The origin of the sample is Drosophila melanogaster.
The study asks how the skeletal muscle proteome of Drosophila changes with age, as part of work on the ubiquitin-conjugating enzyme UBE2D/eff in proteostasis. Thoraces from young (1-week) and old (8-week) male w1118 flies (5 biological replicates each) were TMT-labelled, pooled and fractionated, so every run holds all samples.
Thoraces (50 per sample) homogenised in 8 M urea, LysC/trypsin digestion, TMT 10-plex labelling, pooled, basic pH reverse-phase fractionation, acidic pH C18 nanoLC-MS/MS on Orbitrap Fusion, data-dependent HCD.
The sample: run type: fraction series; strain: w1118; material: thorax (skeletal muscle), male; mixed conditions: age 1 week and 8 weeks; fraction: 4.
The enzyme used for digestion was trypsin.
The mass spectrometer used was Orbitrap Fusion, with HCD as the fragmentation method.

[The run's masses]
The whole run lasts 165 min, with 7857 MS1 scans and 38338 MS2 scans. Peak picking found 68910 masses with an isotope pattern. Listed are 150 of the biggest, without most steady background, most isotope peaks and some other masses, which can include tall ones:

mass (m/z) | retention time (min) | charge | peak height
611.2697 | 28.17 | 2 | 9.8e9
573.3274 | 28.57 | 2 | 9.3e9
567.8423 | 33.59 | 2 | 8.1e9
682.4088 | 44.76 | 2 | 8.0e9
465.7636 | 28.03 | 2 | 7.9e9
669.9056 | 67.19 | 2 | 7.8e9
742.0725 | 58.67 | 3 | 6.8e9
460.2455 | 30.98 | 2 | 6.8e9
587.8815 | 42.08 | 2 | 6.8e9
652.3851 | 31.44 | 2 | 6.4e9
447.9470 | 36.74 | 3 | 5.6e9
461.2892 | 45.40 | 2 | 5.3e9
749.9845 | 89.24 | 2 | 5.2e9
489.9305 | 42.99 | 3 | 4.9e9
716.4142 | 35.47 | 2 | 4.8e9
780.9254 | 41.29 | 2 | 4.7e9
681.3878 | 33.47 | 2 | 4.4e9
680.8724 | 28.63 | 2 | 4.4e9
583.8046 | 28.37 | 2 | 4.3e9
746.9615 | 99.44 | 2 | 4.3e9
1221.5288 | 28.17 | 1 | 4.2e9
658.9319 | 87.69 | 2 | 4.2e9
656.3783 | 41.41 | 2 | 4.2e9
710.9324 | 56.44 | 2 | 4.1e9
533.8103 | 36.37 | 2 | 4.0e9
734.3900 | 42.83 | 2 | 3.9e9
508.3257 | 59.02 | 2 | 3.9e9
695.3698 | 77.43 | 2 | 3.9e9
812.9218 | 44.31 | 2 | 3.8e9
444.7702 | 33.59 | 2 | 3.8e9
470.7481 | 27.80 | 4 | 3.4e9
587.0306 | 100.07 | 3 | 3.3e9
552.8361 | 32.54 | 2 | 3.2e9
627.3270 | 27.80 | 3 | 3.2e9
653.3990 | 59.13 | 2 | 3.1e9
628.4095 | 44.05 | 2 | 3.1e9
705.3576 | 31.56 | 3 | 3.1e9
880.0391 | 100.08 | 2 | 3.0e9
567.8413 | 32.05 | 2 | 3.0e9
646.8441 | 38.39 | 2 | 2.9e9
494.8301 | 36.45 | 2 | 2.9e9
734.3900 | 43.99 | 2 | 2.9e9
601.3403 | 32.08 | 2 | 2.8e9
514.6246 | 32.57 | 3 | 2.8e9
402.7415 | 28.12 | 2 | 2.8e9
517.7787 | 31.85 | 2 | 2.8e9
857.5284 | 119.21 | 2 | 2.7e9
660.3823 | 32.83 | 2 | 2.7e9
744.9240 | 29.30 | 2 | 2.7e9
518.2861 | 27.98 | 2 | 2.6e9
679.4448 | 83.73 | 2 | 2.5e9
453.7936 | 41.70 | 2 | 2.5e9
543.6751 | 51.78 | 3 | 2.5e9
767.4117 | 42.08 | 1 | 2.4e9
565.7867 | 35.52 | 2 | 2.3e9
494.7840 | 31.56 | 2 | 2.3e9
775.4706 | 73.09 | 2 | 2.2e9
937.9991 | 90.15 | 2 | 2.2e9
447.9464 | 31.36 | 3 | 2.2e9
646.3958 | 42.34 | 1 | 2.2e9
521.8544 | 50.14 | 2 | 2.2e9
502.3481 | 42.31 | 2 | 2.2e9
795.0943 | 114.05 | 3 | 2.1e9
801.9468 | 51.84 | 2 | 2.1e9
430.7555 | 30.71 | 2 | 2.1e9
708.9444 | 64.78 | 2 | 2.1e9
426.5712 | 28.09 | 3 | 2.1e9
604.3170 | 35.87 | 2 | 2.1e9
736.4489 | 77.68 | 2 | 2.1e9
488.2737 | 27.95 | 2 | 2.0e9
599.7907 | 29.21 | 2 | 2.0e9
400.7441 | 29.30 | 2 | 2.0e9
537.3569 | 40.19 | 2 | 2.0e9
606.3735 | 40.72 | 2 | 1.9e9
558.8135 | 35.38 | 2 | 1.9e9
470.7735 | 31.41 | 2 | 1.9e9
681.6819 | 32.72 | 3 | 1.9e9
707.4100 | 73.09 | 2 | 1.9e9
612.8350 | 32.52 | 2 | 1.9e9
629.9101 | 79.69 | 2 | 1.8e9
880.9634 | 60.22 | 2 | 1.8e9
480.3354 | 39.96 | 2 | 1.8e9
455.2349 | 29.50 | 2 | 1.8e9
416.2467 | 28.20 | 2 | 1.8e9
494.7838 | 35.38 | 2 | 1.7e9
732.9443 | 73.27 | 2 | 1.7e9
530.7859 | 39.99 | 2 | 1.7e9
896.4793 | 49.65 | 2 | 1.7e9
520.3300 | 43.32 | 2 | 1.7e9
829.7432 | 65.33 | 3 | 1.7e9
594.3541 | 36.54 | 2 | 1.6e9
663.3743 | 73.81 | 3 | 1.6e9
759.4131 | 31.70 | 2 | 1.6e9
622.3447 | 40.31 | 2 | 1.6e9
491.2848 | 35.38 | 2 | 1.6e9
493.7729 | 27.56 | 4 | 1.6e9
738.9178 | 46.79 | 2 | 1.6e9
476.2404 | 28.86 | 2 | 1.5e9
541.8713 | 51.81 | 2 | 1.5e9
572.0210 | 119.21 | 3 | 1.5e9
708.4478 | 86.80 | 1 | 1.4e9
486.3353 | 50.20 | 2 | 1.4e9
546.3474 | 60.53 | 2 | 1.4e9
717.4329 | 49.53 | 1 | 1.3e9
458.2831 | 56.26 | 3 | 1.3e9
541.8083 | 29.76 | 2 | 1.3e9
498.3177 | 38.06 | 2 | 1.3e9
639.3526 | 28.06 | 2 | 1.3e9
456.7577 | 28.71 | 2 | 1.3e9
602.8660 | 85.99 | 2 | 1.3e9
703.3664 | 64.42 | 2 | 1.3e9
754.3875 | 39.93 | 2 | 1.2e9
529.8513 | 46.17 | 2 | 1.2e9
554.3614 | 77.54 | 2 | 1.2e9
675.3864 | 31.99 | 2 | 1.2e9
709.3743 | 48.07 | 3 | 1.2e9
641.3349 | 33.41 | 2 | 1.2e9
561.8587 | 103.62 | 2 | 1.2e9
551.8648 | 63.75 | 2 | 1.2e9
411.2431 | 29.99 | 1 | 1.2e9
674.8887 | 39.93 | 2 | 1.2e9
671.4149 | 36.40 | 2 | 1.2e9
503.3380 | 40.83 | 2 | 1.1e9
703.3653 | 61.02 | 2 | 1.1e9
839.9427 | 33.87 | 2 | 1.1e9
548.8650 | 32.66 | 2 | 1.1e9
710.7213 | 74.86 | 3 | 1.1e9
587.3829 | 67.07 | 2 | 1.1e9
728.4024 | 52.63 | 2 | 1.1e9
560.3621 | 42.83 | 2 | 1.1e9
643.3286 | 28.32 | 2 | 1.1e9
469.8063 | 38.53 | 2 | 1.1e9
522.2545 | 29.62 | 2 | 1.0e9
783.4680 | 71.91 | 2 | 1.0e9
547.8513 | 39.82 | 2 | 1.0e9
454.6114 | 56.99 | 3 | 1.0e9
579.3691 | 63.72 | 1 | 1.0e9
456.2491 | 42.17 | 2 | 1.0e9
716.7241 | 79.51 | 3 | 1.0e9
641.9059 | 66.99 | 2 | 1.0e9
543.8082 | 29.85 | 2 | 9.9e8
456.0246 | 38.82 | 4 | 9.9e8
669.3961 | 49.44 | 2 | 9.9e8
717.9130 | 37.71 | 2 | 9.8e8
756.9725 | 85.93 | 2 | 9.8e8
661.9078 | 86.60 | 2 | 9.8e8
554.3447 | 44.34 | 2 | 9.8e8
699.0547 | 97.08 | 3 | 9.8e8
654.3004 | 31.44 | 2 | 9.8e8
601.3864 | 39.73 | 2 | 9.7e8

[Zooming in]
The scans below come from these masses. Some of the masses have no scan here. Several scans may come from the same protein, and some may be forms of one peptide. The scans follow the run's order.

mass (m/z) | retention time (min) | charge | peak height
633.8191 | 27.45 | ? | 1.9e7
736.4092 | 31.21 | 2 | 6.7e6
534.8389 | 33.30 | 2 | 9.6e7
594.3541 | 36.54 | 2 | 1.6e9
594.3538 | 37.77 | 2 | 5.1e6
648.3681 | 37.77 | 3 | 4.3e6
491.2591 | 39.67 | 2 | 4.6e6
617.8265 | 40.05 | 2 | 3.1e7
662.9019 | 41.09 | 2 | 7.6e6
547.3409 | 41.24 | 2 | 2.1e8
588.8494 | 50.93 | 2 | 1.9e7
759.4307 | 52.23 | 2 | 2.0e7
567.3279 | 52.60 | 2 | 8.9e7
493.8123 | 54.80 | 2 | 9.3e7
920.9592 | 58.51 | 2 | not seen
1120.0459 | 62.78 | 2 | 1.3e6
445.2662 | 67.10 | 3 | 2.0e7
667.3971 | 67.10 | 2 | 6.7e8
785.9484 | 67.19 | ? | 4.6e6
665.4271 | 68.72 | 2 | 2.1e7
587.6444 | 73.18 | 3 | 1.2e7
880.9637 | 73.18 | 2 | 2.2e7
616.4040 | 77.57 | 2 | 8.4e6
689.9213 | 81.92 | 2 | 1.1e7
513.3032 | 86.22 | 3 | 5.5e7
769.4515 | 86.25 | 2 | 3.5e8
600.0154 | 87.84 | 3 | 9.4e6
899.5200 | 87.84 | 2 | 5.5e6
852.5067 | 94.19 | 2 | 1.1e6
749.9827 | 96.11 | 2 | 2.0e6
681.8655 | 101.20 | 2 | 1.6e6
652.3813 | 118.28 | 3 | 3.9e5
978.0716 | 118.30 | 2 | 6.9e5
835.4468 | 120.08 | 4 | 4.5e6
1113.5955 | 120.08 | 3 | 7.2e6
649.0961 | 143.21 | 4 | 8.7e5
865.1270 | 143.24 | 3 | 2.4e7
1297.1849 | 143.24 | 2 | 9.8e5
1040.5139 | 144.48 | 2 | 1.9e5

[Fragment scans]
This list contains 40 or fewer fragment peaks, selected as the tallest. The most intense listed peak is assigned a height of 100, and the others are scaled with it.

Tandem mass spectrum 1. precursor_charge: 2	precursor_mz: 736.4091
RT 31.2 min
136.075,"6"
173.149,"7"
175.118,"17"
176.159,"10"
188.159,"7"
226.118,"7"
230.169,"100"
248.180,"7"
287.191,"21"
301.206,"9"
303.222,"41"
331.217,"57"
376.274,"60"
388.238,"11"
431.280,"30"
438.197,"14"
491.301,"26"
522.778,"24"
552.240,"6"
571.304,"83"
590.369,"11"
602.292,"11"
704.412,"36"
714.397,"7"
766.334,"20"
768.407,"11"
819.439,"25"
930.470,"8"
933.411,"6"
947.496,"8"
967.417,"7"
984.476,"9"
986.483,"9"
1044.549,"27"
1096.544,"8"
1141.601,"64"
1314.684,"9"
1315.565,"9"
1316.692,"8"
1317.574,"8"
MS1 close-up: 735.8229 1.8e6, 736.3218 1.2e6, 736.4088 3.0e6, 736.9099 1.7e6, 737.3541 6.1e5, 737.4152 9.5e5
Best match: (+229.16)-TPPQDNVDK(+229.16) (0.99)
Source protein: Regulator of chromosome condensation (Rcc1, P25171)
Labelled peaks:
230.169  tag ion
571.304  y8^2
1141.601  y8
376.274  y1
331.217  b1
303.222  a1
704.412  y4
1044.549  y7
491.301  y2
819.439  y5
522.778  y7^2
438.197  int(PPQD)
590.369  y3
768.407  b5
947.496  y6
930.470  y6-17
1096.544  b8
226.118  int(PQ)
552.240  int(PPQDN)

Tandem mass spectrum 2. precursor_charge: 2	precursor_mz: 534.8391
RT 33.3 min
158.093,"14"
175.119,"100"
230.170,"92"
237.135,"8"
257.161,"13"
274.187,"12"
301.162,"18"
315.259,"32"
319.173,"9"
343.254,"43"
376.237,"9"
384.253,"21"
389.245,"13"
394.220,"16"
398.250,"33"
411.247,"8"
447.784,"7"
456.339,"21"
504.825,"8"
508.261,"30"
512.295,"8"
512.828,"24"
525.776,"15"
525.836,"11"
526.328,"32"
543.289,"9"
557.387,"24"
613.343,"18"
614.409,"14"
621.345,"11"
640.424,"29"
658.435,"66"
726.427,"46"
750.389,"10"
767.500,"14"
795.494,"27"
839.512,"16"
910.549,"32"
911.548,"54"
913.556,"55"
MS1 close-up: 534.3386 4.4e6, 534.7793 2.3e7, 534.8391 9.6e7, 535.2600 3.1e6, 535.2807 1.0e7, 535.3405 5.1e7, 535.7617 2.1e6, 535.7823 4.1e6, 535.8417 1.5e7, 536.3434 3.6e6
Best match: (+229.16)-IITTHVR (0.99)
Source protein: Dynamin (shi, P27619)
Labelled peaks:
175.119  y1
230.170  tag ion
658.435  b4
726.427  y6
343.254  b1
398.250  b5^2
315.259  a1
526.328  precursor-17^2
640.424  b4-18
795.494  b5
557.387  b3
456.339  b2
613.343  y5
394.220  y3-17
158.093  y1-17
767.500  a5
389.245  b5-18^2
257.161  y2-17
274.187  y2
525.836  precursor-18^2
237.135  int(HV)
411.247  y3
512.295  y4
447.784  b6^2

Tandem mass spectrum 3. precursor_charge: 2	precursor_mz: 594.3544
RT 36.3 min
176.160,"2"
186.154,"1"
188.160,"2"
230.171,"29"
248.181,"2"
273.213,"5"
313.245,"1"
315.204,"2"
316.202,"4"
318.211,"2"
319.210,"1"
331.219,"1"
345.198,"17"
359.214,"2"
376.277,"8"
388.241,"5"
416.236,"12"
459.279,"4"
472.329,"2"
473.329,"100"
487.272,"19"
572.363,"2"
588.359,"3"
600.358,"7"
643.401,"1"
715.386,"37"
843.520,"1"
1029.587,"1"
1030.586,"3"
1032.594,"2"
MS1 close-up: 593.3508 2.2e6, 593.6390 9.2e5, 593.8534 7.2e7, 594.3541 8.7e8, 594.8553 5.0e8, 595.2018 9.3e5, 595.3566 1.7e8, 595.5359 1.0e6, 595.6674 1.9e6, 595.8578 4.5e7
Best match: (+229.16)-DAAIDPK(+229.16) (0.99)
Source protein: LP08340p (A9UNH0)
Labelled peaks:
473.329  y2
715.386  b5
230.171  tag ion
487.272  b3
345.198  b1
416.236  b2
376.277  y1
600.358  b4
388.241  a2
459.279  a3
588.359  y3
572.363  a4
843.520  y6

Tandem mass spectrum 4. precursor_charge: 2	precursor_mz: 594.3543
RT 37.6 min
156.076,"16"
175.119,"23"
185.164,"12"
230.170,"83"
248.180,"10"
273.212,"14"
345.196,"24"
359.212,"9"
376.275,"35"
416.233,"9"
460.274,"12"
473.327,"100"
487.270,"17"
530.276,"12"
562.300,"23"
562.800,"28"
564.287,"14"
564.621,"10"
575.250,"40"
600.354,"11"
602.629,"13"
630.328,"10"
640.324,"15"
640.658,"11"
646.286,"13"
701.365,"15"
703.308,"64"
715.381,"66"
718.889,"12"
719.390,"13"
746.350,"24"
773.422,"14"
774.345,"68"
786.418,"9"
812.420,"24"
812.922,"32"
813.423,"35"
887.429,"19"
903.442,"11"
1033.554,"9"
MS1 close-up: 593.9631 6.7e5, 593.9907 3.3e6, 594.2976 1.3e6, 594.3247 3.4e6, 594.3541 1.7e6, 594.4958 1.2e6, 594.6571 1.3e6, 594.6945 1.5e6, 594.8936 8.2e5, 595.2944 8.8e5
Same precursor as scan 3. Shared peaks include that scan's b1, b2, b3, b4, b5, y1 and y2.
Best match: (+229.16)-DAAIDPK(+229.16) (0.98)
Source protein: LP08340p (A9UNH0)
Labelled peaks:
473.327  y2
230.170  tag ion
715.381  b5
376.275  y1
345.196  b1
487.270  b3
600.354  b4
416.233  b2

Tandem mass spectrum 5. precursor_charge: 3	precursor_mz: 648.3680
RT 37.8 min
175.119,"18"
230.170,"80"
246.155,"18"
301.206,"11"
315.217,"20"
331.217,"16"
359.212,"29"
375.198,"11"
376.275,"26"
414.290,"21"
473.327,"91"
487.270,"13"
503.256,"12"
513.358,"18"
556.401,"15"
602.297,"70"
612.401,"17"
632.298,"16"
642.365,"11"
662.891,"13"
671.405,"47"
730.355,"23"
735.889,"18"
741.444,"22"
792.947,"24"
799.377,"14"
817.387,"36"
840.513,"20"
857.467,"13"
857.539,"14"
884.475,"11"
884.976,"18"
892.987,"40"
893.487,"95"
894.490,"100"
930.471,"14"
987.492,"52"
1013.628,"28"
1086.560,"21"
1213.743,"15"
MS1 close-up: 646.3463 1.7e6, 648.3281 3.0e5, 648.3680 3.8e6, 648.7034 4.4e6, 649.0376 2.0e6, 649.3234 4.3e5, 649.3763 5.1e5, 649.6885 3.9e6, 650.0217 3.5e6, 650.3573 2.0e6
Best match: (+229.16)-EQDQSLGVVERPK(+229.16) (0.99)
Source protein: GTPase-activating protein CdGAPr (CdGAPr, Q9VIS1)
Labelled peaks:
473.327  y2
230.170  tag ion
602.297  b3
987.492  b7
671.405  y10^2
817.387  b5
359.212  b1
1013.628  y7
376.275  y1
792.947  y12^2
730.355  b4
741.444  y4-17
1086.560  b8
315.217  y3^2
840.513  y5-17
735.889  b11^2
612.401  y3-17
331.217  a1
1213.743  y9
799.377  b5-18
930.471  b6
857.539  y5
662.891  y10-17^2
487.270  b2
642.365  precursor-18^3

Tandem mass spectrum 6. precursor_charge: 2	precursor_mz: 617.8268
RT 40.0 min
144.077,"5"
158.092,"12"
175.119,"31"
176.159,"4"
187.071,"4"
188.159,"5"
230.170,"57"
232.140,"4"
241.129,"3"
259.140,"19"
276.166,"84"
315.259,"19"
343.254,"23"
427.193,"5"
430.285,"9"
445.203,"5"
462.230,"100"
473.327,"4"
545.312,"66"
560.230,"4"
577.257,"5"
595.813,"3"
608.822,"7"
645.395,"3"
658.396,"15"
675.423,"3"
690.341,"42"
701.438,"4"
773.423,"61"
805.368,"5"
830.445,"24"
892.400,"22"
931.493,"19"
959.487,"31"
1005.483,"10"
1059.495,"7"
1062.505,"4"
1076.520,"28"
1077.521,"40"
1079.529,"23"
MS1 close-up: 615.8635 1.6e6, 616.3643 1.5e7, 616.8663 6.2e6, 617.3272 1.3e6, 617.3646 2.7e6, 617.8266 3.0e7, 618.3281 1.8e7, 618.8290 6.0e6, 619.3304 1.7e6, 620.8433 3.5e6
Best match: (+229.16)-LSDLDGETR (0.99)
Source protein: Nuclear migration protein nudC (nudC, Q9VVA6)
Labelled peaks:
462.230  y4
276.166  y2
545.312  b3
773.423  b5
230.170  tag ion
690.341  y6
175.119  y1
959.487  b7
830.445  b6
343.254  b1
892.400  y8
315.259  a1
259.140  y2-17
931.493  a7
658.396  b4
158.092  y1-17
430.285  b2
608.822  precursor-18^2
805.368  y7
577.257  y5
445.203  y4-17
187.071  int(GE)
560.230  y5-17

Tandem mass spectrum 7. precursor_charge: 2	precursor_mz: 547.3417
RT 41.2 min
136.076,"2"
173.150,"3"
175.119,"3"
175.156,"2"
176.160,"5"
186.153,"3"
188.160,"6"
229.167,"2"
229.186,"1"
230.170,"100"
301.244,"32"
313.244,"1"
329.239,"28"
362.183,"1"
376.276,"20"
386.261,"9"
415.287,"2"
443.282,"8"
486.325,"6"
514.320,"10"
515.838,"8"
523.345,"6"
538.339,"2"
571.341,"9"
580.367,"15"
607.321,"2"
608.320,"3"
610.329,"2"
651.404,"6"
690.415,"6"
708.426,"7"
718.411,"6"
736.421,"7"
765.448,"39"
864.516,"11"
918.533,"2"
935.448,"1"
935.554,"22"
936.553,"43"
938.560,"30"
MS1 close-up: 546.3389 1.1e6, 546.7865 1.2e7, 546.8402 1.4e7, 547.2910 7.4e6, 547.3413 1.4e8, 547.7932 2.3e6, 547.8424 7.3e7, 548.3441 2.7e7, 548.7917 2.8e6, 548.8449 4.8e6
Best match: (+229.16)-VGGAGFK(+229.16) (0.99)
Source protein: 3'(2'),5'-bisphosphate nucleotidase 1 (Dmel\CG7789, Q9VAG9)
Labelled peaks:
230.170  tag ion
765.448  y6
301.244  a1
329.239  b1
376.276  y1
580.367  y3
514.320  b4
571.341  b5
386.261  b2
443.282  b3
708.426  y5
523.345  y2
486.325  a4
718.411  b6
690.415  a6
651.404  y4
538.339  precursor-18^2
415.287  a3

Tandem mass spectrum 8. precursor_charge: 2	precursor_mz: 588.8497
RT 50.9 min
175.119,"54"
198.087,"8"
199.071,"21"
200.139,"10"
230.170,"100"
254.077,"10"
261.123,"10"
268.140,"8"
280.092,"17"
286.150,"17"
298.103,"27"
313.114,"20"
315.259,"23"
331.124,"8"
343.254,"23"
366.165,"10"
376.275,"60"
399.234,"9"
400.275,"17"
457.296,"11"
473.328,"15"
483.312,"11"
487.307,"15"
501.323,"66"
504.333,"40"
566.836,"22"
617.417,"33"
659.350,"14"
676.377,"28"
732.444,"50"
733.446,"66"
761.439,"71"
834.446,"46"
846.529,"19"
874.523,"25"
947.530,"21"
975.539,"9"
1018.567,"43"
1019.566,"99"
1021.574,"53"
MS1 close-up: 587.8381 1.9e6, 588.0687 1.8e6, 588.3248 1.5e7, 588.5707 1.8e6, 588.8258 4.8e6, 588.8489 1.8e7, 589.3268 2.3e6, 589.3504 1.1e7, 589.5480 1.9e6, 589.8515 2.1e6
Best match: (+229.16)-LGTPYLQR (0.99)
Source protein: Dynamin (shi, P27619)
Labelled peaks:
230.170  tag ion
761.439  b5
501.323  b3
733.446  a5
175.119  y1
834.446  y7
676.377  y5
874.523  b6
343.254  b1
315.259  a1
846.529  a6
400.275  b2
286.150  y2-17
473.328  a3
659.350  y5-17
483.312  b3-18
399.234  y3-17

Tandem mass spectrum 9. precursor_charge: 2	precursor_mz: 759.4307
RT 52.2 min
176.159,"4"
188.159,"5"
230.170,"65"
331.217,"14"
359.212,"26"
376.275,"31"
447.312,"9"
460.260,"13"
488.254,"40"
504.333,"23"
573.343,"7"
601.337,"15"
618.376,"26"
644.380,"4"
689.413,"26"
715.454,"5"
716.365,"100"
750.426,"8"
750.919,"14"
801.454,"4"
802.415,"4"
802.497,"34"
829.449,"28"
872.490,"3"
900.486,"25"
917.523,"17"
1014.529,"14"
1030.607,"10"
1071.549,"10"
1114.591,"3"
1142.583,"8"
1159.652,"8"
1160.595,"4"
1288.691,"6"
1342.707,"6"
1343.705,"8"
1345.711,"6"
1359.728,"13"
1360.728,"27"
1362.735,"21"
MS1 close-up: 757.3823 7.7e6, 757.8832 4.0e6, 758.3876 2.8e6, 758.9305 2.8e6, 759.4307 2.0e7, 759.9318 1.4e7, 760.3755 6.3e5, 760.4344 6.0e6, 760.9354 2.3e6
Best match: (+229.16)-EELDLANGAK(+229.16) (0.99)
Source protein: Dynactin subunit 1 (DCTN1-p150, P13496)
Labelled peaks:
716.365  b4
230.170  tag ion
488.254  b2
802.497  y6
376.275  y1
829.449  b5
689.413  y5
618.376  y4
359.212  b1
900.486  b6
504.333  y3
917.523  y7
601.337  b3
1014.529  b7
750.919  precursor-17^2
331.217  a1
460.260  a2
1030.607  y8
1071.549  b8
447.312  y2
1142.583  b9
750.426  precursor-18^2
1159.652  y9
573.343  a3
801.454  a5
872.490  a6
1114.591  a9

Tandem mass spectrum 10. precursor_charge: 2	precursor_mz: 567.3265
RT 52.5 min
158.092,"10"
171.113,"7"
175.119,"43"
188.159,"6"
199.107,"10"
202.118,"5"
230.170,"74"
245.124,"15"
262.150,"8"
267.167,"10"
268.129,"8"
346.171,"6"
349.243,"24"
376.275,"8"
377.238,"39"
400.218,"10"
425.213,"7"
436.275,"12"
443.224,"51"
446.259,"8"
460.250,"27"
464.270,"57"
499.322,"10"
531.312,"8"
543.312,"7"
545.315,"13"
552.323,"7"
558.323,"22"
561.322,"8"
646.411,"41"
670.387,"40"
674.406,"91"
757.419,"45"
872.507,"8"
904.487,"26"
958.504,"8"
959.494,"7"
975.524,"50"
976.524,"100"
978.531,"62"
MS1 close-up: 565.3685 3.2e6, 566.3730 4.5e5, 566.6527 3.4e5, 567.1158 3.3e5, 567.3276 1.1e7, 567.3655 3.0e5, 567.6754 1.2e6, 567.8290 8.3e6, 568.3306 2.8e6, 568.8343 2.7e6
Best match: (+229.16)-FSPIPTSR (0.99)
Source protein: Crossveinless d (cv-d, Q9VF24)
Labelled peaks:
674.406  b4
230.170  tag ion
464.270  b2
443.224  y4-17
757.419  y7
175.119  y1
646.411  a4
670.387  y6
377.238  b1
460.250  y4
349.243  a1
558.323  precursor-18^2
245.124  y2-17
436.275  a2
158.092  y1-17
199.107  int(PT)
561.322  b3
262.150  y2
872.507  b6
446.259  b2-18
543.312  b3-18
171.113  int(PT-28)
346.171  y3-17

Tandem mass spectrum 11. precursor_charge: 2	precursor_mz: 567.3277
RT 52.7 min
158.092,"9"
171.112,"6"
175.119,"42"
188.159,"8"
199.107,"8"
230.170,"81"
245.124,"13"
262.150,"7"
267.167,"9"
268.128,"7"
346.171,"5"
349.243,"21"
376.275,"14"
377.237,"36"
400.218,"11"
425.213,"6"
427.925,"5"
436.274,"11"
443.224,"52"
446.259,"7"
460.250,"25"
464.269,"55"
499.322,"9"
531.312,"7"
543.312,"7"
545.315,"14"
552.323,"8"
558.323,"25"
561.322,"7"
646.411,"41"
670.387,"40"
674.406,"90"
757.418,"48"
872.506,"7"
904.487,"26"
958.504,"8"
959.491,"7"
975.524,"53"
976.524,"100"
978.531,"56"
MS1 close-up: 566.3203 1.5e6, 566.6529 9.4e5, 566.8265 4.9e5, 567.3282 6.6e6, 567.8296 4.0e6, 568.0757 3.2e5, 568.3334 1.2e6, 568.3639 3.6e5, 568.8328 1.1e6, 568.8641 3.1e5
Same precursor as scan 10 and at about the same time. The peaks in common include scan 10's b3, b4, b6, y1, y2, y4, y6 and y7.
Best match: (+229.16)-FSPIPTSR (0.99)
Source protein: Crossveinless d (cv-d, Q9VF24)
Labelled peaks:
674.406  b4
230.170  tag ion
464.269  b2
443.224  y4-17
757.418  y7
175.119  y1
646.411  a4
670.387  y6
377.237  b1
558.323  precursor-18^2
460.250  y4
349.243  a1
245.124  y2-17
436.274  a2
158.092  y1-17
199.107  int(PT)
872.506  b6
561.322  b3
446.259  b2-18
543.312  b3-18
262.150  y2
171.112  int(PT-28)
346.171  y3-17

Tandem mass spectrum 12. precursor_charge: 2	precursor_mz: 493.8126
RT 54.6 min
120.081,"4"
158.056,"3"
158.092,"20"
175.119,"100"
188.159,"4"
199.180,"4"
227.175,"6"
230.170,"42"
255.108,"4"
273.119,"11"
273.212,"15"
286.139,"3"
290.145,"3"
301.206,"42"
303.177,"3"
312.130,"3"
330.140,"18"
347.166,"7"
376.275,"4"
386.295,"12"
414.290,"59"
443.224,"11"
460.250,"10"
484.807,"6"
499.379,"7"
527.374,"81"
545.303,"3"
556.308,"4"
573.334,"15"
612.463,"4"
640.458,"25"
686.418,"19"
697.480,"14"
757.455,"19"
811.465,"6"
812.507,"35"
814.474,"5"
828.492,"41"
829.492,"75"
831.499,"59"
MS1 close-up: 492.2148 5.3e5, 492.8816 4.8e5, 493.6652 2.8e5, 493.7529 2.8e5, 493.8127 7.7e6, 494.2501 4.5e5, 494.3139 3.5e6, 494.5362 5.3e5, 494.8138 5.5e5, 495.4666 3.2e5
Best match: (+229.16)-AILLGDR (0.99)
Source protein: Probable alpha-aspartyl dipeptidase (CG2200, Q9VYH3)
Labelled peaks:
175.119  y1
527.374  b3
414.290  b2
230.170  tag ion
301.206  b1
812.507  b6
640.458  b4
158.092  y1-17
686.418  y6
330.140  y3-17
273.212  a1
573.334  y5
697.480  b5
386.295  a2
443.224  y4-17
273.119  y2-17
460.250  y4
347.166  y3
499.379  a3
484.807  precursor-18^2
227.175  int(IL)
199.180  int(IL-28)
556.308  y5-17
612.463  a4
290.145  y2
286.139  int(LGD)

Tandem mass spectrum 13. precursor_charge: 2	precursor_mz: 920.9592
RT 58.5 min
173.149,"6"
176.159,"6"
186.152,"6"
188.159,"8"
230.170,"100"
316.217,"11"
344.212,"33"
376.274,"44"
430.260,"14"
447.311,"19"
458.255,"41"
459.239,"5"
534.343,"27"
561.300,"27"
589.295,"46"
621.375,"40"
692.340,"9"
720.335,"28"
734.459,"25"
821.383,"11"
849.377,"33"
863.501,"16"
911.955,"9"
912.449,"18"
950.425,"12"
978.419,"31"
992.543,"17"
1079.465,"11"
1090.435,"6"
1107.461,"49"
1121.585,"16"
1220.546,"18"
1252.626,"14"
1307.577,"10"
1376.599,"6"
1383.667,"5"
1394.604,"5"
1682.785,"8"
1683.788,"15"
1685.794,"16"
Best match: (+229.16)-NNMMEEELSSAK(+229.16) (0.99)
Source protein: Liprin-alpha, isoform E (Liprin-alpha, M9PCD4)
Labelled peaks:
230.170  tag ion
1107.461  b7
589.295  b3
376.274  y1
458.255  b2
621.375  y4
344.212  b1
849.377  b5
978.419  b6
720.335  b4
534.343  y3
561.300  y8^2
734.459  y5
447.311  y2
912.449  precursor-17^2
1220.546  b8
992.543  y7
863.501  y6
1121.585  y8
1252.626  y9
430.260  a2
950.425  a6
1079.465  a7
316.217  a1
821.383  a5
1307.577  b9
911.955  precursor-18^2
692.340  y10^2
1090.435  b7-17
1376.599  b10-18
1383.667  y10
1394.604  b10

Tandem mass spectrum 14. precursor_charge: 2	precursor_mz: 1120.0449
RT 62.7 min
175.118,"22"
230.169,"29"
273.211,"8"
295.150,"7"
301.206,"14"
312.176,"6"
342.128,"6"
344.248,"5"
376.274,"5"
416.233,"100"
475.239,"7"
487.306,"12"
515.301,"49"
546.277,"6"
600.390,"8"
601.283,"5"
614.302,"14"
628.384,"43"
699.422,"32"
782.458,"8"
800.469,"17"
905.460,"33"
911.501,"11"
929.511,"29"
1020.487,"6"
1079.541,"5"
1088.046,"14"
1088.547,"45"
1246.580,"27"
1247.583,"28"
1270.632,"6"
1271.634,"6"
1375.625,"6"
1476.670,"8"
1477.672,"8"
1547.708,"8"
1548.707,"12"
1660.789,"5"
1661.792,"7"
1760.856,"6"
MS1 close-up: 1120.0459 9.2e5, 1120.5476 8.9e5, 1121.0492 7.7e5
Best match: (+229.16)-ADVLATEPEDM(+15.99)YIAYHR (0.99)
Source protein: LP08340p (A9UNH0)
Labelled peaks:
416.233  b2
515.301  b3
628.384  b4
905.460  y7-64
699.422  b5
929.511  b7
230.169  tag ion
1247.583  y10-64 isotope
1246.580  y10-64
175.118  y1
800.469  b6
1088.046  precursor-64^2
301.206  b1
1548.707  y13-64 isotope
487.306  a3
911.501  b7-18
782.458  b6-18
1477.672  y12-64 isotope
273.211  a1
600.390  a4
1547.708  y13-64
1476.670  y12-64
1661.792  y14-64 isotope
295.150  y2-17
475.239  y3
1271.634  b10 isotope
312.176  y2
1020.487  y8-64
1270.632  b10
546.277  y4
342.128  int(PED)
1375.625  y11-64
1660.789  y14-64

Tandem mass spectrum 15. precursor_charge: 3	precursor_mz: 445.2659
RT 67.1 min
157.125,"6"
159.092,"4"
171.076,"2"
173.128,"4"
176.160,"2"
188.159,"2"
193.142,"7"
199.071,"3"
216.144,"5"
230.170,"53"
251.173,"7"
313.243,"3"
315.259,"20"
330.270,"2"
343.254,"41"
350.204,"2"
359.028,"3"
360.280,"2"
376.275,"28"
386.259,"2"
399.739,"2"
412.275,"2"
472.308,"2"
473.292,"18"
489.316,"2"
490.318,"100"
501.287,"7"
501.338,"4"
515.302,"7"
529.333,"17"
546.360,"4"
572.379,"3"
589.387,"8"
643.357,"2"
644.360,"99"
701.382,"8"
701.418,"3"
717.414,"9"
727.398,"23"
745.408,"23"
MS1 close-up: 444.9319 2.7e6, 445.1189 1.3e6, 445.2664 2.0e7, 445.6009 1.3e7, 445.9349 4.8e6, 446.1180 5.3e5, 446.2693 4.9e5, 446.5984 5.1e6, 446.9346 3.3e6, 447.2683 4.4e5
Best match: (+229.16)-IWDTVNK(+229.16) (0.99)
Source protein: Actin-interacting protein 1 (flr, Q9VU68)
Labelled peaks:
490.318  y2
644.360  b3
230.170  tag ion
343.254  b1
376.275  y1
745.408  b4
727.398  b4-18
315.259  a1
473.292  y2-17
529.333  b2
717.414  a4
589.387  y3
159.092  W immonium
501.338  a2
472.308  y2-18

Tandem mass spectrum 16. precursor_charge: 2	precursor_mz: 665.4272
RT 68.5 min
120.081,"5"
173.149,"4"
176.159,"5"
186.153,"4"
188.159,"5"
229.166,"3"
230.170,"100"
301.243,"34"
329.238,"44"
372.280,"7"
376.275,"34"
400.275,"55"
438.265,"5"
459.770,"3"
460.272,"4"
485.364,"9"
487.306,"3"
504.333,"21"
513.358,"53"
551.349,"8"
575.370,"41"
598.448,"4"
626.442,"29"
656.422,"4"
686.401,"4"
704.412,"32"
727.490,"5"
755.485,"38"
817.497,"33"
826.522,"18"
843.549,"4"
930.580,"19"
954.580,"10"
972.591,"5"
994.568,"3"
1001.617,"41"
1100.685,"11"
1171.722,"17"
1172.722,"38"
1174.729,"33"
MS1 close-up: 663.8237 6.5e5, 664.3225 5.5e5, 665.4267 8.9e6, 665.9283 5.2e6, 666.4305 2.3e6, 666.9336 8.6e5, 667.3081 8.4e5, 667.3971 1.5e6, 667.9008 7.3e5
Best match: (+229.16)-VALLEAQK(+229.16) (0.99)
Source protein: Dynactin subunit 1 (DCTN1-p150, P13496)
Labelled peaks:
230.170  tag ion
400.275  b2
513.358  b3
329.238  b1
575.370  y3
1001.617  y7
755.485  b5
376.275  y1
301.243  a1
817.497  y5
704.412  y4
626.442  b4
504.333  y2
930.580  y6
826.522  b6
954.580  b7
485.364  a3
372.280  a2
727.490  a5
686.401  y4-18
598.448  a4
656.422  precursor-18^2
487.306  y2-17

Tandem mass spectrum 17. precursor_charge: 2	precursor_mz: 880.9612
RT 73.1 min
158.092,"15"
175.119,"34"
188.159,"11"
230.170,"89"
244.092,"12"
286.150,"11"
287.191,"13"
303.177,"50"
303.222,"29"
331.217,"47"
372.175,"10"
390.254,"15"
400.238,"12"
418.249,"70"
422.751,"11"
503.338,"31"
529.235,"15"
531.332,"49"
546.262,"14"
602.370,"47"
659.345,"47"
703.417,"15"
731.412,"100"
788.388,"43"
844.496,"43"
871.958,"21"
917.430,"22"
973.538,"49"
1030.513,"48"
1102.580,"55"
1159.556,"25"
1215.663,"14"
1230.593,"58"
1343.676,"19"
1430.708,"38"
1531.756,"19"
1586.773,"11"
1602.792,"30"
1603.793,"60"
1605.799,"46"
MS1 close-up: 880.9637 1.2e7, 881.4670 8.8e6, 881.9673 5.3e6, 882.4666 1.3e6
Best match: (+229.16)-TSIAELEELNEAGR (0.99)
Source protein: IP18173p (Sec20, Q9VNI9)
Labelled peaks:
731.412  b5
230.170  tag ion
418.249  b2
1230.593  y11
1102.580  b8
303.177  y3
973.538  b7
531.332  b3
1030.513  y9
602.370  b4
659.345  y6
331.217  b1
844.496  b6
788.388  y7
1430.708  y13
175.119  y1
503.338  a3
303.222  a1
1159.556  y10
917.430  y8
871.958  precursor-18^2
1343.676  y12
390.254  a2
158.092  y1-17
703.417  a5
529.235  y5-17
546.262  y5
1215.663  b9
400.238  b2-18
244.092  int(NE)
286.150  y3-17
372.175  int(ELE)

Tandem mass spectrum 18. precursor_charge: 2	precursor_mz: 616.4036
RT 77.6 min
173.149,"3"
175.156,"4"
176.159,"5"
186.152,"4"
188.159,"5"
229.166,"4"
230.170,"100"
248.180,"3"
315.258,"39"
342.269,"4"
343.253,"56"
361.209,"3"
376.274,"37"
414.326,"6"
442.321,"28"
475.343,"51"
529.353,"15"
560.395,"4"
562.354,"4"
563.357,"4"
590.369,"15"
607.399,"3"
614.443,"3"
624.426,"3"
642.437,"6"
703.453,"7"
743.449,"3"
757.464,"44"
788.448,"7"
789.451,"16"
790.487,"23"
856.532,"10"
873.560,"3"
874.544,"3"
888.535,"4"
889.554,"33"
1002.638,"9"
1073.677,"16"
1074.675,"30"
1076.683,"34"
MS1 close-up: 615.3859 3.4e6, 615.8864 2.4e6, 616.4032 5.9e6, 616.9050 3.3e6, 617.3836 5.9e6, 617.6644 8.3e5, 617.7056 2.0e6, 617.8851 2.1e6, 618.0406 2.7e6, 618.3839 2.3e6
Best match: (+229.16)-IVSLDVK(+229.16) (0.99)
Source protein: Dusky (dy, Q9VYU7)
Labelled peaks:
230.170  tag ion
343.253  b1
475.343  y2
757.464  b5
315.258  a1
376.274  y1
889.554  y6
442.321  b2
790.487  y5
529.353  b3
590.369  y3
856.532  b6
703.453  y4
642.437  b4
414.326  a2
614.443  a4
607.399  precursor-18^2
624.426  b4-18

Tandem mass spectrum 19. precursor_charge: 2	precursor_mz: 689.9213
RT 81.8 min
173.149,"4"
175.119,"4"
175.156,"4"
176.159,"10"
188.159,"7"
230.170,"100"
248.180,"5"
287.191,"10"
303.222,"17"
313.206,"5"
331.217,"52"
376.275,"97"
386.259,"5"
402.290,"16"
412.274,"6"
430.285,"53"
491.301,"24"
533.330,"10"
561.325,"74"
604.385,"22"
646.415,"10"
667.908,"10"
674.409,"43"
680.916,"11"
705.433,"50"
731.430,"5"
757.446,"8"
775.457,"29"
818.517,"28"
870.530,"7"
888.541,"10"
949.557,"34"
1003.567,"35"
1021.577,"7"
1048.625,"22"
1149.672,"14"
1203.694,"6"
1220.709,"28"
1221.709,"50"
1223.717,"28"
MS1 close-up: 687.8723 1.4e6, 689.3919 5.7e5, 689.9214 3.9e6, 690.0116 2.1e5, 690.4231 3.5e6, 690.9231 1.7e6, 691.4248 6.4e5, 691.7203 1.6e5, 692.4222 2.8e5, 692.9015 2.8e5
Best match: (+229.16)-TVMITLDK(+229.16) (0.99)
Source protein: Nuclear migration protein nudC (nudC, Q9VVA6)
Labelled peaks:
230.170  tag ion
376.275  y1
561.325  b3
430.285  b2
331.217  b1
705.433  y4
674.409  b4
1003.567  b7
949.557  y6
775.457  b5
818.517  y5
491.301  y2
1048.625  y7
604.385  y3
303.222  a1
402.290  a2
680.916  precursor-18^2
646.415  a4
533.330  a3
888.541  b6
757.446  b5-18
870.530  b6-18
412.274  b2-18

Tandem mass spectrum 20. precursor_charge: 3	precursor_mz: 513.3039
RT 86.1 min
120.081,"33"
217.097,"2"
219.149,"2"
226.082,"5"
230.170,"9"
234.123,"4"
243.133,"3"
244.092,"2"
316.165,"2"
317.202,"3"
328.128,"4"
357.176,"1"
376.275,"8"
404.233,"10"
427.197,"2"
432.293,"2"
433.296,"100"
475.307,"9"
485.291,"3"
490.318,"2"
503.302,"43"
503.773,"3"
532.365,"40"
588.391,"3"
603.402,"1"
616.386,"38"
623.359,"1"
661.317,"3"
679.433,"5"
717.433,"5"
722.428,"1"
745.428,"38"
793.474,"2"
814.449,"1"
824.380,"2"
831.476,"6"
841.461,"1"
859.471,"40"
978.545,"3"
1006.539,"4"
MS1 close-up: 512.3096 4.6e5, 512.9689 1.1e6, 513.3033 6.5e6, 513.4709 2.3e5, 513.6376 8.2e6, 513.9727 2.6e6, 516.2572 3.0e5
Best match: (+229.16)-SSVLENFVGK(+229.16) (0.99)
Source protein: Dynamin (shi, P27619)
Labelled peaks:
433.296  y2
503.302  b3
859.471  b6
532.365  y3
616.386  b4
745.428  b5
120.081  F immonium
404.233  b2
230.170  tag ion
475.307  a3
376.275  y1
831.476  a6
679.433  y4
226.082  int(EN-18)
717.433  a5
1006.539  b7
978.545  a7
588.391  a4
485.291  b3-18
243.133  int(LE)
317.202  b1
244.092  int(EN)
793.474  y5
357.176  int(LEN)
841.461  b6-18

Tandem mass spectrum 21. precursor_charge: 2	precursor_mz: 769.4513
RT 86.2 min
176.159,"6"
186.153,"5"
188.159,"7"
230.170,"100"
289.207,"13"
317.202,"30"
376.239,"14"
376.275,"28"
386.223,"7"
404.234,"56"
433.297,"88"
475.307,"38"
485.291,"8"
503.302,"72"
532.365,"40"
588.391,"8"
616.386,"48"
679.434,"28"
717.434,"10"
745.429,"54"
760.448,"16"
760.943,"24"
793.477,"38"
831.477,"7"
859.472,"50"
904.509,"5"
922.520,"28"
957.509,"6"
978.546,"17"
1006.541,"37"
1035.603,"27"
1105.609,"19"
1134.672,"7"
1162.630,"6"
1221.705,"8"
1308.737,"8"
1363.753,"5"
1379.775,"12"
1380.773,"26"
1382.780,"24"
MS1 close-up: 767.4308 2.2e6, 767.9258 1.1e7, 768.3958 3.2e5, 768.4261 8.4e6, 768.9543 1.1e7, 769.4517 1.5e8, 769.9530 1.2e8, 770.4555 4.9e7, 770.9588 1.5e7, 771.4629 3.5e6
The same neutral mass as scan 20, at another charge and at about the same time. Shared peaks include that scan's b5, b6, b7, y1, y2, y3, y4 and y5.
Best match: (+229.16)-SSVLENFVGK(+229.16) (0.99)
Source protein: Dynamin (shi, P27619)
Labelled peaks:
230.170  tag ion
433.297  y2
503.302  b3
404.234  b2
745.429  b5
859.472  b6
616.386  b4
532.365  y3
475.307  a3
793.477  y5
1006.541  b7
317.202  b1
376.275  y1
922.520  y6
679.434  y4
1035.603  y7
760.943  precursor-17^2
1105.609  b8
978.546  a7
760.448  precursor-18^2
376.239  a2
289.207  a1
717.434  a5
485.291  b3-18
1221.705  y9
588.391  a4
831.477  a6
386.223  b2-18
1134.672  y8
1162.630  b9
904.509  y6-18

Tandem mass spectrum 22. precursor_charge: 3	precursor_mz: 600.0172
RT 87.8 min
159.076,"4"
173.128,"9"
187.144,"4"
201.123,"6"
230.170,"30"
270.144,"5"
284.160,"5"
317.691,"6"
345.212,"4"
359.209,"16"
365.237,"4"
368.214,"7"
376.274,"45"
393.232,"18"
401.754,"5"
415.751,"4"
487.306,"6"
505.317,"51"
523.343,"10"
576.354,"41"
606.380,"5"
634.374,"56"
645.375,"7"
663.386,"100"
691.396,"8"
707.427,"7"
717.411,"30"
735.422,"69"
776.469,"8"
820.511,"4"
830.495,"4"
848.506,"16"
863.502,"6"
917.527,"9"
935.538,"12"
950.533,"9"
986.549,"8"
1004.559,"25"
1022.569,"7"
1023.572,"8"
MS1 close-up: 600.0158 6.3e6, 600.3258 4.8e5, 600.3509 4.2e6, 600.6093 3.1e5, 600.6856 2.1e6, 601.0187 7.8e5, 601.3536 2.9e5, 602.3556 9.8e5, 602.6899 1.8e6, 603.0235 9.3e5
Best match: (+229.16)-YLQTLSSISAEK(+229.16) (0.99)
Source protein: a variant or close relative of Band 7 protein CG42540 (CG42540, Q9VZA4)
Labelled peaks:
663.386  y4
735.422  b4
634.374  b3
505.317  y2
376.274  y1
576.354  y3
230.170  tag ion
717.411  b4-18
1004.559  b7-18
393.232  b1
848.506  b5
935.538  b6
173.128  int(LS-28)
917.527  b6-18
950.533  y7
1023.572  b7 isotope
776.469  y5
1022.569  b7
645.375  y4-18
707.427  a4
487.306  y2-18
863.502  y6
201.123  int(LS)
606.380  a3
159.076  int(SA)
830.495  b5-18
365.237  a1
820.511  a5

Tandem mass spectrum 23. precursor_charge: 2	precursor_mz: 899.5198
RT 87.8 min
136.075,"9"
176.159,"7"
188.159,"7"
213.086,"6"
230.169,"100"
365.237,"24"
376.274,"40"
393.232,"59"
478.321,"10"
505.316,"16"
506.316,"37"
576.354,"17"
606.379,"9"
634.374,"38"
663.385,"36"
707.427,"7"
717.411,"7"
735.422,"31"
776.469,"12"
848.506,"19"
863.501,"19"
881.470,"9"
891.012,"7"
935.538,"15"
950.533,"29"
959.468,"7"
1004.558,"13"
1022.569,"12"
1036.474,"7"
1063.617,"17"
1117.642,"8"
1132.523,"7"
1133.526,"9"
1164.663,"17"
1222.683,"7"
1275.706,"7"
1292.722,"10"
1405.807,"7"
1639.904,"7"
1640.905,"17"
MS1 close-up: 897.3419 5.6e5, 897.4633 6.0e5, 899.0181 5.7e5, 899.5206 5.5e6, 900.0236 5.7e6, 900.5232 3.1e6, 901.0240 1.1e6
Same neutral mass as scan 22, at another charge and at about the same time. The peaks in common include that scan's b7, y1, y2, y3, y4, y5, y6 and y7.
Best match: (+229.16)-YLQTLSSISAEK(+229.16) (0.99)
Source protein: a variant or close relative of Band 7 protein CG42540 (CG42540, Q9VZA4)
Labelled peaks:
230.169  tag ion
393.232  b1
376.274  y1
634.374  b3
506.316  b2
663.385  y4
735.422  b4
950.533  y7
365.237  a1
848.506  b5
863.501  y6
1164.663  y9
576.354  y3
1063.617  y8
505.316  y2
935.538  b6
1004.558  b7-18
1022.569  b7
776.469  y5
1292.722  y10
478.321  a2
606.379  a3
136.075  Y immonium
1117.642  b8-18
1405.807  y11
1222.683  b9
891.012  precursor-17^2
707.427  a4
1275.706  b10-18
717.411  b4-18

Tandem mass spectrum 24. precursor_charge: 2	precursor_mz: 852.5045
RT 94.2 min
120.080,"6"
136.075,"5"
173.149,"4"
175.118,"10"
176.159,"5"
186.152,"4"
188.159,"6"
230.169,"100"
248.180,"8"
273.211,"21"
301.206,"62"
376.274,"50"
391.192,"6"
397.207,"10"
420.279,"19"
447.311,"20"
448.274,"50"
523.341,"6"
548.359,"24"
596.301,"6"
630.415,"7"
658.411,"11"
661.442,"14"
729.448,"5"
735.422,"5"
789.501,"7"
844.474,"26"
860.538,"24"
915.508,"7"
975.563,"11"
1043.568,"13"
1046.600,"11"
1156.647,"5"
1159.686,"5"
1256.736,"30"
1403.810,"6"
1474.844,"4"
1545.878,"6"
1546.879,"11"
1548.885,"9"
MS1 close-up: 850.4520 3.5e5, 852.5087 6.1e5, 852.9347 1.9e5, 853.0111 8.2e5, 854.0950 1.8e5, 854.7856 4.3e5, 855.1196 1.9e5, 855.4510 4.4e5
Best match: (+229.16)-AFPLADAQLTAK(+229.16) (0.99)
Source protein: NHP2-like protein 1 homolog (hoip, Q9U3Z7)
Labelled peaks:
230.169  tag ion
301.206  b1
376.274  y1
448.274  b2
1256.736  y10
844.474  b6
860.538  y6
548.359  y3
273.211  a1
447.311  y2
420.279  a2
661.442  y4
1043.568  b8
658.411  b4
1046.600  y8
975.563  y7
397.207  int(PLAD)
915.508  b7
630.415  a4
789.501  y5
1403.810  y11
596.301  int(PLADAQ)
120.080  F immonium
729.448  b5
1159.686  y9
1156.647  b9

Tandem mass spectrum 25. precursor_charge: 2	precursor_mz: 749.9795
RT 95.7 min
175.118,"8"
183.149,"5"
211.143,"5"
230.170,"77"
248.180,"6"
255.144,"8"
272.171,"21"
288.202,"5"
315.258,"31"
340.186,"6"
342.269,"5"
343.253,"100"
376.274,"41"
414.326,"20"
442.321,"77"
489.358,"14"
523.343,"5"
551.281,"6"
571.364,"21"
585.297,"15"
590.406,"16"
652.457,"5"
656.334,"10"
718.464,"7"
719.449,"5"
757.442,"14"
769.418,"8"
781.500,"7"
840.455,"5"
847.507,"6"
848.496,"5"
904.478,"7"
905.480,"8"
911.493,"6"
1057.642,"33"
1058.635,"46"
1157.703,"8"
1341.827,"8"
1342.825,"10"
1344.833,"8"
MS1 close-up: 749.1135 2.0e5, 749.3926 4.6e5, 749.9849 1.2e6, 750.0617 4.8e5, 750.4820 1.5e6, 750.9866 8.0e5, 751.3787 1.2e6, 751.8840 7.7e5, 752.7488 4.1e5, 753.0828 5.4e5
Best match: (+229.16)-LVPLEQTIK(+229.16) (0.99)
Source protein: ATP synthase subunit beta, mitochondrial (ATPsynbeta, Q05825)
Labelled peaks:
343.253  b1
442.321  b2
230.170  tag ion
376.274  y1
1057.642  y7
315.258  a1
414.326  a2
590.406  y3
489.358  y2
718.464  y4
781.500  b5
847.507  y5
340.186  int(PLE)
183.149  int(PL-28)
652.457  b4
211.143  int(PL)

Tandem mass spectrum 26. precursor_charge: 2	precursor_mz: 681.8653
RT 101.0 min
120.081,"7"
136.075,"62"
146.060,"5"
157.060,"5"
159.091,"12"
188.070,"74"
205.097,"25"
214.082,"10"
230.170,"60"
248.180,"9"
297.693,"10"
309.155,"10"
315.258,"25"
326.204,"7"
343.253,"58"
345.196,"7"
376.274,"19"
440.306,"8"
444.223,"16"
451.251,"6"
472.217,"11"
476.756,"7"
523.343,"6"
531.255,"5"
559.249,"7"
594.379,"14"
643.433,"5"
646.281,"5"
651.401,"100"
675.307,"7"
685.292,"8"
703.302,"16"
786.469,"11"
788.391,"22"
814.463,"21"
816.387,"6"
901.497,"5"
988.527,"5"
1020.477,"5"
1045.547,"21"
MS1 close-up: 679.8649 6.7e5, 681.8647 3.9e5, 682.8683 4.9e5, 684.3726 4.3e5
Best match: (+229.16)-IPPGGYSSGLW (0.99)
Source protein: Microtubule-associated protein Jupiter (Jupiter, Q9I7K0)
Labelled peaks:
651.401  b5
136.075  Y immonium
230.170  tag ion
343.253  b1
205.097  y1
315.258  a1
1045.547  b9
814.463  b6
444.223  y4-18
594.379  b4
159.091  W immonium
472.217  int(PPGGY)
786.469  a6
309.155  int(PPGG)
440.306  b2
559.249  int(PPGGYS)
901.497  b7
531.255  y5-18
988.527  b8
1020.477  y10

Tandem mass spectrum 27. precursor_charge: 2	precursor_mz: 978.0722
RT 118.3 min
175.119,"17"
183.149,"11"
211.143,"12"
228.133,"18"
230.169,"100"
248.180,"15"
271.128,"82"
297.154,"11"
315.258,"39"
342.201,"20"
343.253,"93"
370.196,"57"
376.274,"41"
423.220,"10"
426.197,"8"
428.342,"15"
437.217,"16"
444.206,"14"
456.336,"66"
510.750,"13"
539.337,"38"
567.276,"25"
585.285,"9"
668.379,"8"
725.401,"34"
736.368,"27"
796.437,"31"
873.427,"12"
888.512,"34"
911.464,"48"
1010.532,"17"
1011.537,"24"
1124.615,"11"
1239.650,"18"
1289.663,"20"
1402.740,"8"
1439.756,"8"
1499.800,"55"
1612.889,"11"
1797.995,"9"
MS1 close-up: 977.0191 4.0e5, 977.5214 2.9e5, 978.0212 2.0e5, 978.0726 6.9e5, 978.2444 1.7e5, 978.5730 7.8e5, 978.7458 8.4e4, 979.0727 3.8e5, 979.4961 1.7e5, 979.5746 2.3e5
Best match: (+229.16)-LLPIGTQDTVATLVER (0.90)
Source protein: Uncoordinated 79, isoform C (unc79, Q9VDY5)
Labelled peaks:
230.169  tag ion
343.253  b1
456.336  b2
1499.800  y14
315.258  a1
888.512  y8
342.201  int(LVE)
1289.663  y12
175.119  y1
428.342  a2
444.206  int(QDTV)
1612.889  y15
1402.740  y13

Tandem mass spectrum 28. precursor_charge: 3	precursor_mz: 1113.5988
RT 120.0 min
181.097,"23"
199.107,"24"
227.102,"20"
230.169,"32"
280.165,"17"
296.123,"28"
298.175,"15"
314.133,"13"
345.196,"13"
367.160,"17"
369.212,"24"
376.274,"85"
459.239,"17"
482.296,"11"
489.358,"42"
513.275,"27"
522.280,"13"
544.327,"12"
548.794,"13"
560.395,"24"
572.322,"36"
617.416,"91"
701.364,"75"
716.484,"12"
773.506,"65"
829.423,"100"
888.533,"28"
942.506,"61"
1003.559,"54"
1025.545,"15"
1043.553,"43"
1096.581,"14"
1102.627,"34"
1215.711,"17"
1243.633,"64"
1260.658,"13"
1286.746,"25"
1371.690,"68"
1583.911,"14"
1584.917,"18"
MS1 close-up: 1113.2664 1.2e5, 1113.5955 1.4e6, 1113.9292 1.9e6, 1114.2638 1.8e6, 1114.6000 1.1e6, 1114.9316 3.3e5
Best match: (+229.16)-DNLEQLTAEQPESAPTVALVDDGVGALK(+229.16) (0.99)
Source protein: GM16226p (Dmel\CG10343, Q9VJ60)
Labelled peaks:
829.423  b5
617.416  y4
376.274  y1
701.364  b4
1371.690  b10
773.506  y6
1243.633  b9
942.506  b6
1003.559  y8
1043.553  b7
489.358  y2
572.322  b3
1102.627  y9
230.169  tag ion
888.533  y7
296.123  int(PES-18)
1286.746  y11
369.212  int(APTV)
199.107  int(PT)
560.395  y3
181.097  int(PT-18)
227.102  int(PE)
1584.917  y14 isotope
280.165  int(PTV-18)
1215.711  y10
459.239  b2
298.175  int(PTV)
1025.545  b7-18
1583.911  y14
1096.581  b8-18
314.133  int(PES)
345.196  b1
716.484  y5
544.327  a3
482.296  int(PTVAL)

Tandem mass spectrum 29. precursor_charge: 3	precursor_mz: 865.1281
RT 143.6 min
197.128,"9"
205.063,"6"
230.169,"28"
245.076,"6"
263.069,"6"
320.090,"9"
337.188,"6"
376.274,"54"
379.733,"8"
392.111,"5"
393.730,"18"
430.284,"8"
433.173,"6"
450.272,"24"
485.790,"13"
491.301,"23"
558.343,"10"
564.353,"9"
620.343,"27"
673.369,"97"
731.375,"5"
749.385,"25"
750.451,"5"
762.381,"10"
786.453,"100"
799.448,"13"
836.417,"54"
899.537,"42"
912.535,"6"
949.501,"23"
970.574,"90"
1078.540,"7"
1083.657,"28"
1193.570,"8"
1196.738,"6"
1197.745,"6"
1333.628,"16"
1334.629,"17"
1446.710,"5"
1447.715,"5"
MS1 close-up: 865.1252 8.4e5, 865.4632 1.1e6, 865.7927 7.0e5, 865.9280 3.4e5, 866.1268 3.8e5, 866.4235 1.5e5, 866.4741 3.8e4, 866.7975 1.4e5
Best match: (+229.16)-SLQDIIAILGM(+15.99)DELSEEDK(+229.16) (0.99)
Source protein: ATP synthase subunit beta, mitochondrial (ATPsynbeta, Q05825)
Labelled peaks:
786.453  b5
673.369  b4
970.574  b7
836.417  y5
376.274  y1
899.537  b6
1083.657  b8
230.169  tag ion
620.343  y3
749.385  y4
949.501  y6
491.301  y2
1334.629  y10-64 isotope
1333.628  y10-64
558.343  b3
320.090  int(GM(+15.99)D)
1193.570  y8
430.284  b2
1078.540  y7
433.173  int(LGM(+15.99)D)
1197.745  b9 isotope
1196.738  b9
205.063  int(GM(+15.99))
263.069  int(M(+15.99)D)
245.076  int(DE)
731.375  y4-18
392.111  int(M(+15.99)DE)
1447.715  y11-64 isotope
1446.710  y11-64

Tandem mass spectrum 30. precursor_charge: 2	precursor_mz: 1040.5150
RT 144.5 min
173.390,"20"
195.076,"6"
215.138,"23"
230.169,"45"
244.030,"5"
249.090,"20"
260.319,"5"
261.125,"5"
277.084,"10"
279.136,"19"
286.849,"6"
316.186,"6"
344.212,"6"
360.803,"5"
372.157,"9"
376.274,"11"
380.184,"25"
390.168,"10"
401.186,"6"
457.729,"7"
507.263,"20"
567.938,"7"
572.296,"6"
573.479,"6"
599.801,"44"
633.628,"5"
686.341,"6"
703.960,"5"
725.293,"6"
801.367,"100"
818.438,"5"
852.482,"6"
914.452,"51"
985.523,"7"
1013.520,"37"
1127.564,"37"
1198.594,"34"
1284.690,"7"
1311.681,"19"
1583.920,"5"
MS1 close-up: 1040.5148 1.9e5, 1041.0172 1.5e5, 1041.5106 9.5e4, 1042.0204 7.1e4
Best match: (+229.16)-NNNNDIVNAIM(+15.99)ELTM(+15.99)L (0.99)
Source protein: Nascent polypeptide-associated complex subunit alpha (Nacalpha, Q94518)
Labelled peaks:
801.367  b5
914.452  b6
230.169  tag ion
1127.564  b8
1013.520  b7
1198.594  b9
380.184  y3
215.138  y2-64
249.090  int(TM(+15.99))
1311.681  b10
279.136  y2
277.084  int(M(+15.99)E)
390.168  int(IM(+15.99)E)
372.157  int(IM(+15.99)E-18)
985.523  a7
316.186  y3-64
344.212  b1
572.296  b3
686.341  b4
261.125  y2-18

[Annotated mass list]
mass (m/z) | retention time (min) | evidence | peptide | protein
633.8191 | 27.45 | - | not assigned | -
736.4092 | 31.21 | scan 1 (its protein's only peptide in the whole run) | (+229.16)-TPPQDNVDK(+229.16) | Rcc1 (rests on one peptide)
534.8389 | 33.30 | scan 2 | (+229.16)-IITTHVR | shi
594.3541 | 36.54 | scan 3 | (+229.16)-DAAIDPK(+229.16) | LP08340p (A9UNH0)
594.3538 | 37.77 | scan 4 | (+229.16)-DAAIDPK(+229.16) | LP08340p (A9UNH0)
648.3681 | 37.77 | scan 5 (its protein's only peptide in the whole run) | (+229.16)-EQDQSLGVVERPK(+229.16) | CdGAPr (rests on one peptide)
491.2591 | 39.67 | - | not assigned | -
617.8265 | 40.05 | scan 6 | (+229.16)-LSDLDGETR | nudC
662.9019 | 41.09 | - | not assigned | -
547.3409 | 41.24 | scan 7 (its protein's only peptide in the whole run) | (+229.16)-VGGAGFK(+229.16) | 3'(2'),5'-bisphosphate nucleotidase 1 (Q9VAG9) (rests on one peptide)
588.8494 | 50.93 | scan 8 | (+229.16)-LGTPYLQR | shi
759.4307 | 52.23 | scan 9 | (+229.16)-EELDLANGAK(+229.16) | DCTN1-p150
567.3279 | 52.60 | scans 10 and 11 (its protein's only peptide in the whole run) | (+229.16)-FSPIPTSR | cv-d (rests on one peptide)
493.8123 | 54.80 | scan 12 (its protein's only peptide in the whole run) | (+229.16)-AILLGDR | CG2200 (rests on one peptide)
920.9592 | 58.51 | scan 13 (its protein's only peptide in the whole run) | (+229.16)-NNMMEEELSSAK(+229.16) | Liprin-alpha (rests on one peptide)
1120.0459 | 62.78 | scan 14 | (+229.16)-ADVLATEPEDM(+15.99)YIAYHR | LP08340p (A9UNH0)
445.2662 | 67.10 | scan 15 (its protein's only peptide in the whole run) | (+229.16)-IWDTVNK(+229.16) | flr (rests on one peptide)
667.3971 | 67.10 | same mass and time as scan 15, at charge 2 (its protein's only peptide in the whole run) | (+229.16)-IWDTVNK(+229.16) | flr (rests on one peptide)
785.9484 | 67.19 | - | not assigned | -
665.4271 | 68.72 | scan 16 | (+229.16)-VALLEAQK(+229.16) | DCTN1-p150
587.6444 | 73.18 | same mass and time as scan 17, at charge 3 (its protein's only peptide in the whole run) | (+229.16)-TSIAELEELNEAGR | Sec20 (rests on one peptide)
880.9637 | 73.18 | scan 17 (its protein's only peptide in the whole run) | (+229.16)-TSIAELEELNEAGR | Sec20 (rests on one peptide)
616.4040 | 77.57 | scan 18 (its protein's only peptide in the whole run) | (+229.16)-IVSLDVK(+229.16) | Dusky (Q9VYU7) (rests on one peptide)
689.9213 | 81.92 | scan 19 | (+229.16)-TVMITLDK(+229.16) | nudC
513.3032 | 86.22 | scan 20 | (+229.16)-SSVLENFVGK(+229.16) | shi
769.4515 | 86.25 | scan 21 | (+229.16)-SSVLENFVGK(+229.16) | shi
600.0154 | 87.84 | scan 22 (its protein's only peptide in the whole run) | (+229.16)-YLQTLSSISAEK(+229.16) | a variant or close relative of CG42540 (rests on one peptide)
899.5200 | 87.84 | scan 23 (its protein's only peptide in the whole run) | (+229.16)-YLQTLSSISAEK(+229.16) | a variant or close relative of CG42540 (rests on one peptide)
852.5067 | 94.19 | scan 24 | (+229.16)-AFPLADAQLTAK(+229.16) | hoip
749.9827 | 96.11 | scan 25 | (+229.16)-LVPLEQTIK(+229.16) | ATPsynbeta
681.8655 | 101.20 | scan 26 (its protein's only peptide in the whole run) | (+229.16)-IPPGGYSSGLW | Jupiter (rests on one peptide)
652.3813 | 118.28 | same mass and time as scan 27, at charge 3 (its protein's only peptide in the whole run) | (+229.16)-LLPIGTQDTVATLVER | unc79 (rests on one peptide)
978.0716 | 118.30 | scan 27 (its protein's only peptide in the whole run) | (+229.16)-LLPIGTQDTVATLVER | unc79 (rests on one peptide)
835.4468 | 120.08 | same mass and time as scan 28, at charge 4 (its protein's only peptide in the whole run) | (+229.16)-DNLEQLTAEQPESAPTVALVDDGVGALK(+229.16) | GM16226p (Q9VJ60) (rests on one peptide)
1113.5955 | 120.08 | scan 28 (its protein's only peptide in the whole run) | (+229.16)-DNLEQLTAEQPESAPTVALVDDGVGALK(+229.16) | GM16226p (Q9VJ60) (rests on one peptide)
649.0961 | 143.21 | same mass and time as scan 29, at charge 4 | (+229.16)-SLQDIIAILGM(+15.99)DELSEEDK(+229.16) | ATPsynbeta
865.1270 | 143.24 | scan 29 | (+229.16)-SLQDIIAILGM(+15.99)DELSEEDK(+229.16) | ATPsynbeta
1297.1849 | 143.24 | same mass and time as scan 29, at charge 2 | (+229.16)-SLQDIIAILGM(+15.99)DELSEEDK(+229.16) | ATPsynbeta
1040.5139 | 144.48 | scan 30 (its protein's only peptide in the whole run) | (+229.16)-NNNNDIVNAIM(+15.99)ELTM(+15.99)L | Nacalpha (rests on one peptide)

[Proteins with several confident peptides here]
- Scans 2, 8, 20 and 21: 3 peptides of Dynamin (shi, P27619). These scans cover residues 40-49, 267-274 and 455-461 of its 877 residues.
- Scans 3, 4 and 14: 2 peptides of LP08340p (A9UNH0). These scans cover residues 81-97 and 357-363 of its 642 residues.
- Scans 6 and 19: 2 peptides of Nuclear migration protein nudC (nudC, Q9VVA6). These scans cover residues 241-248 and 277-285 of its 332 residues.
- Scans 9 and 16: 2 peptides of Dynactin subunit 1 (DCTN1-p150, P13496). These scans cover residues 220-227 and 510-519 of its 1265 residues.
- Scans 25 and 29: 2 peptides of ATP synthase subunit beta, mitochondrial (ATPsynbeta, Q05825). These scans cover residues 410-428 and 458-466 of its 505 residues.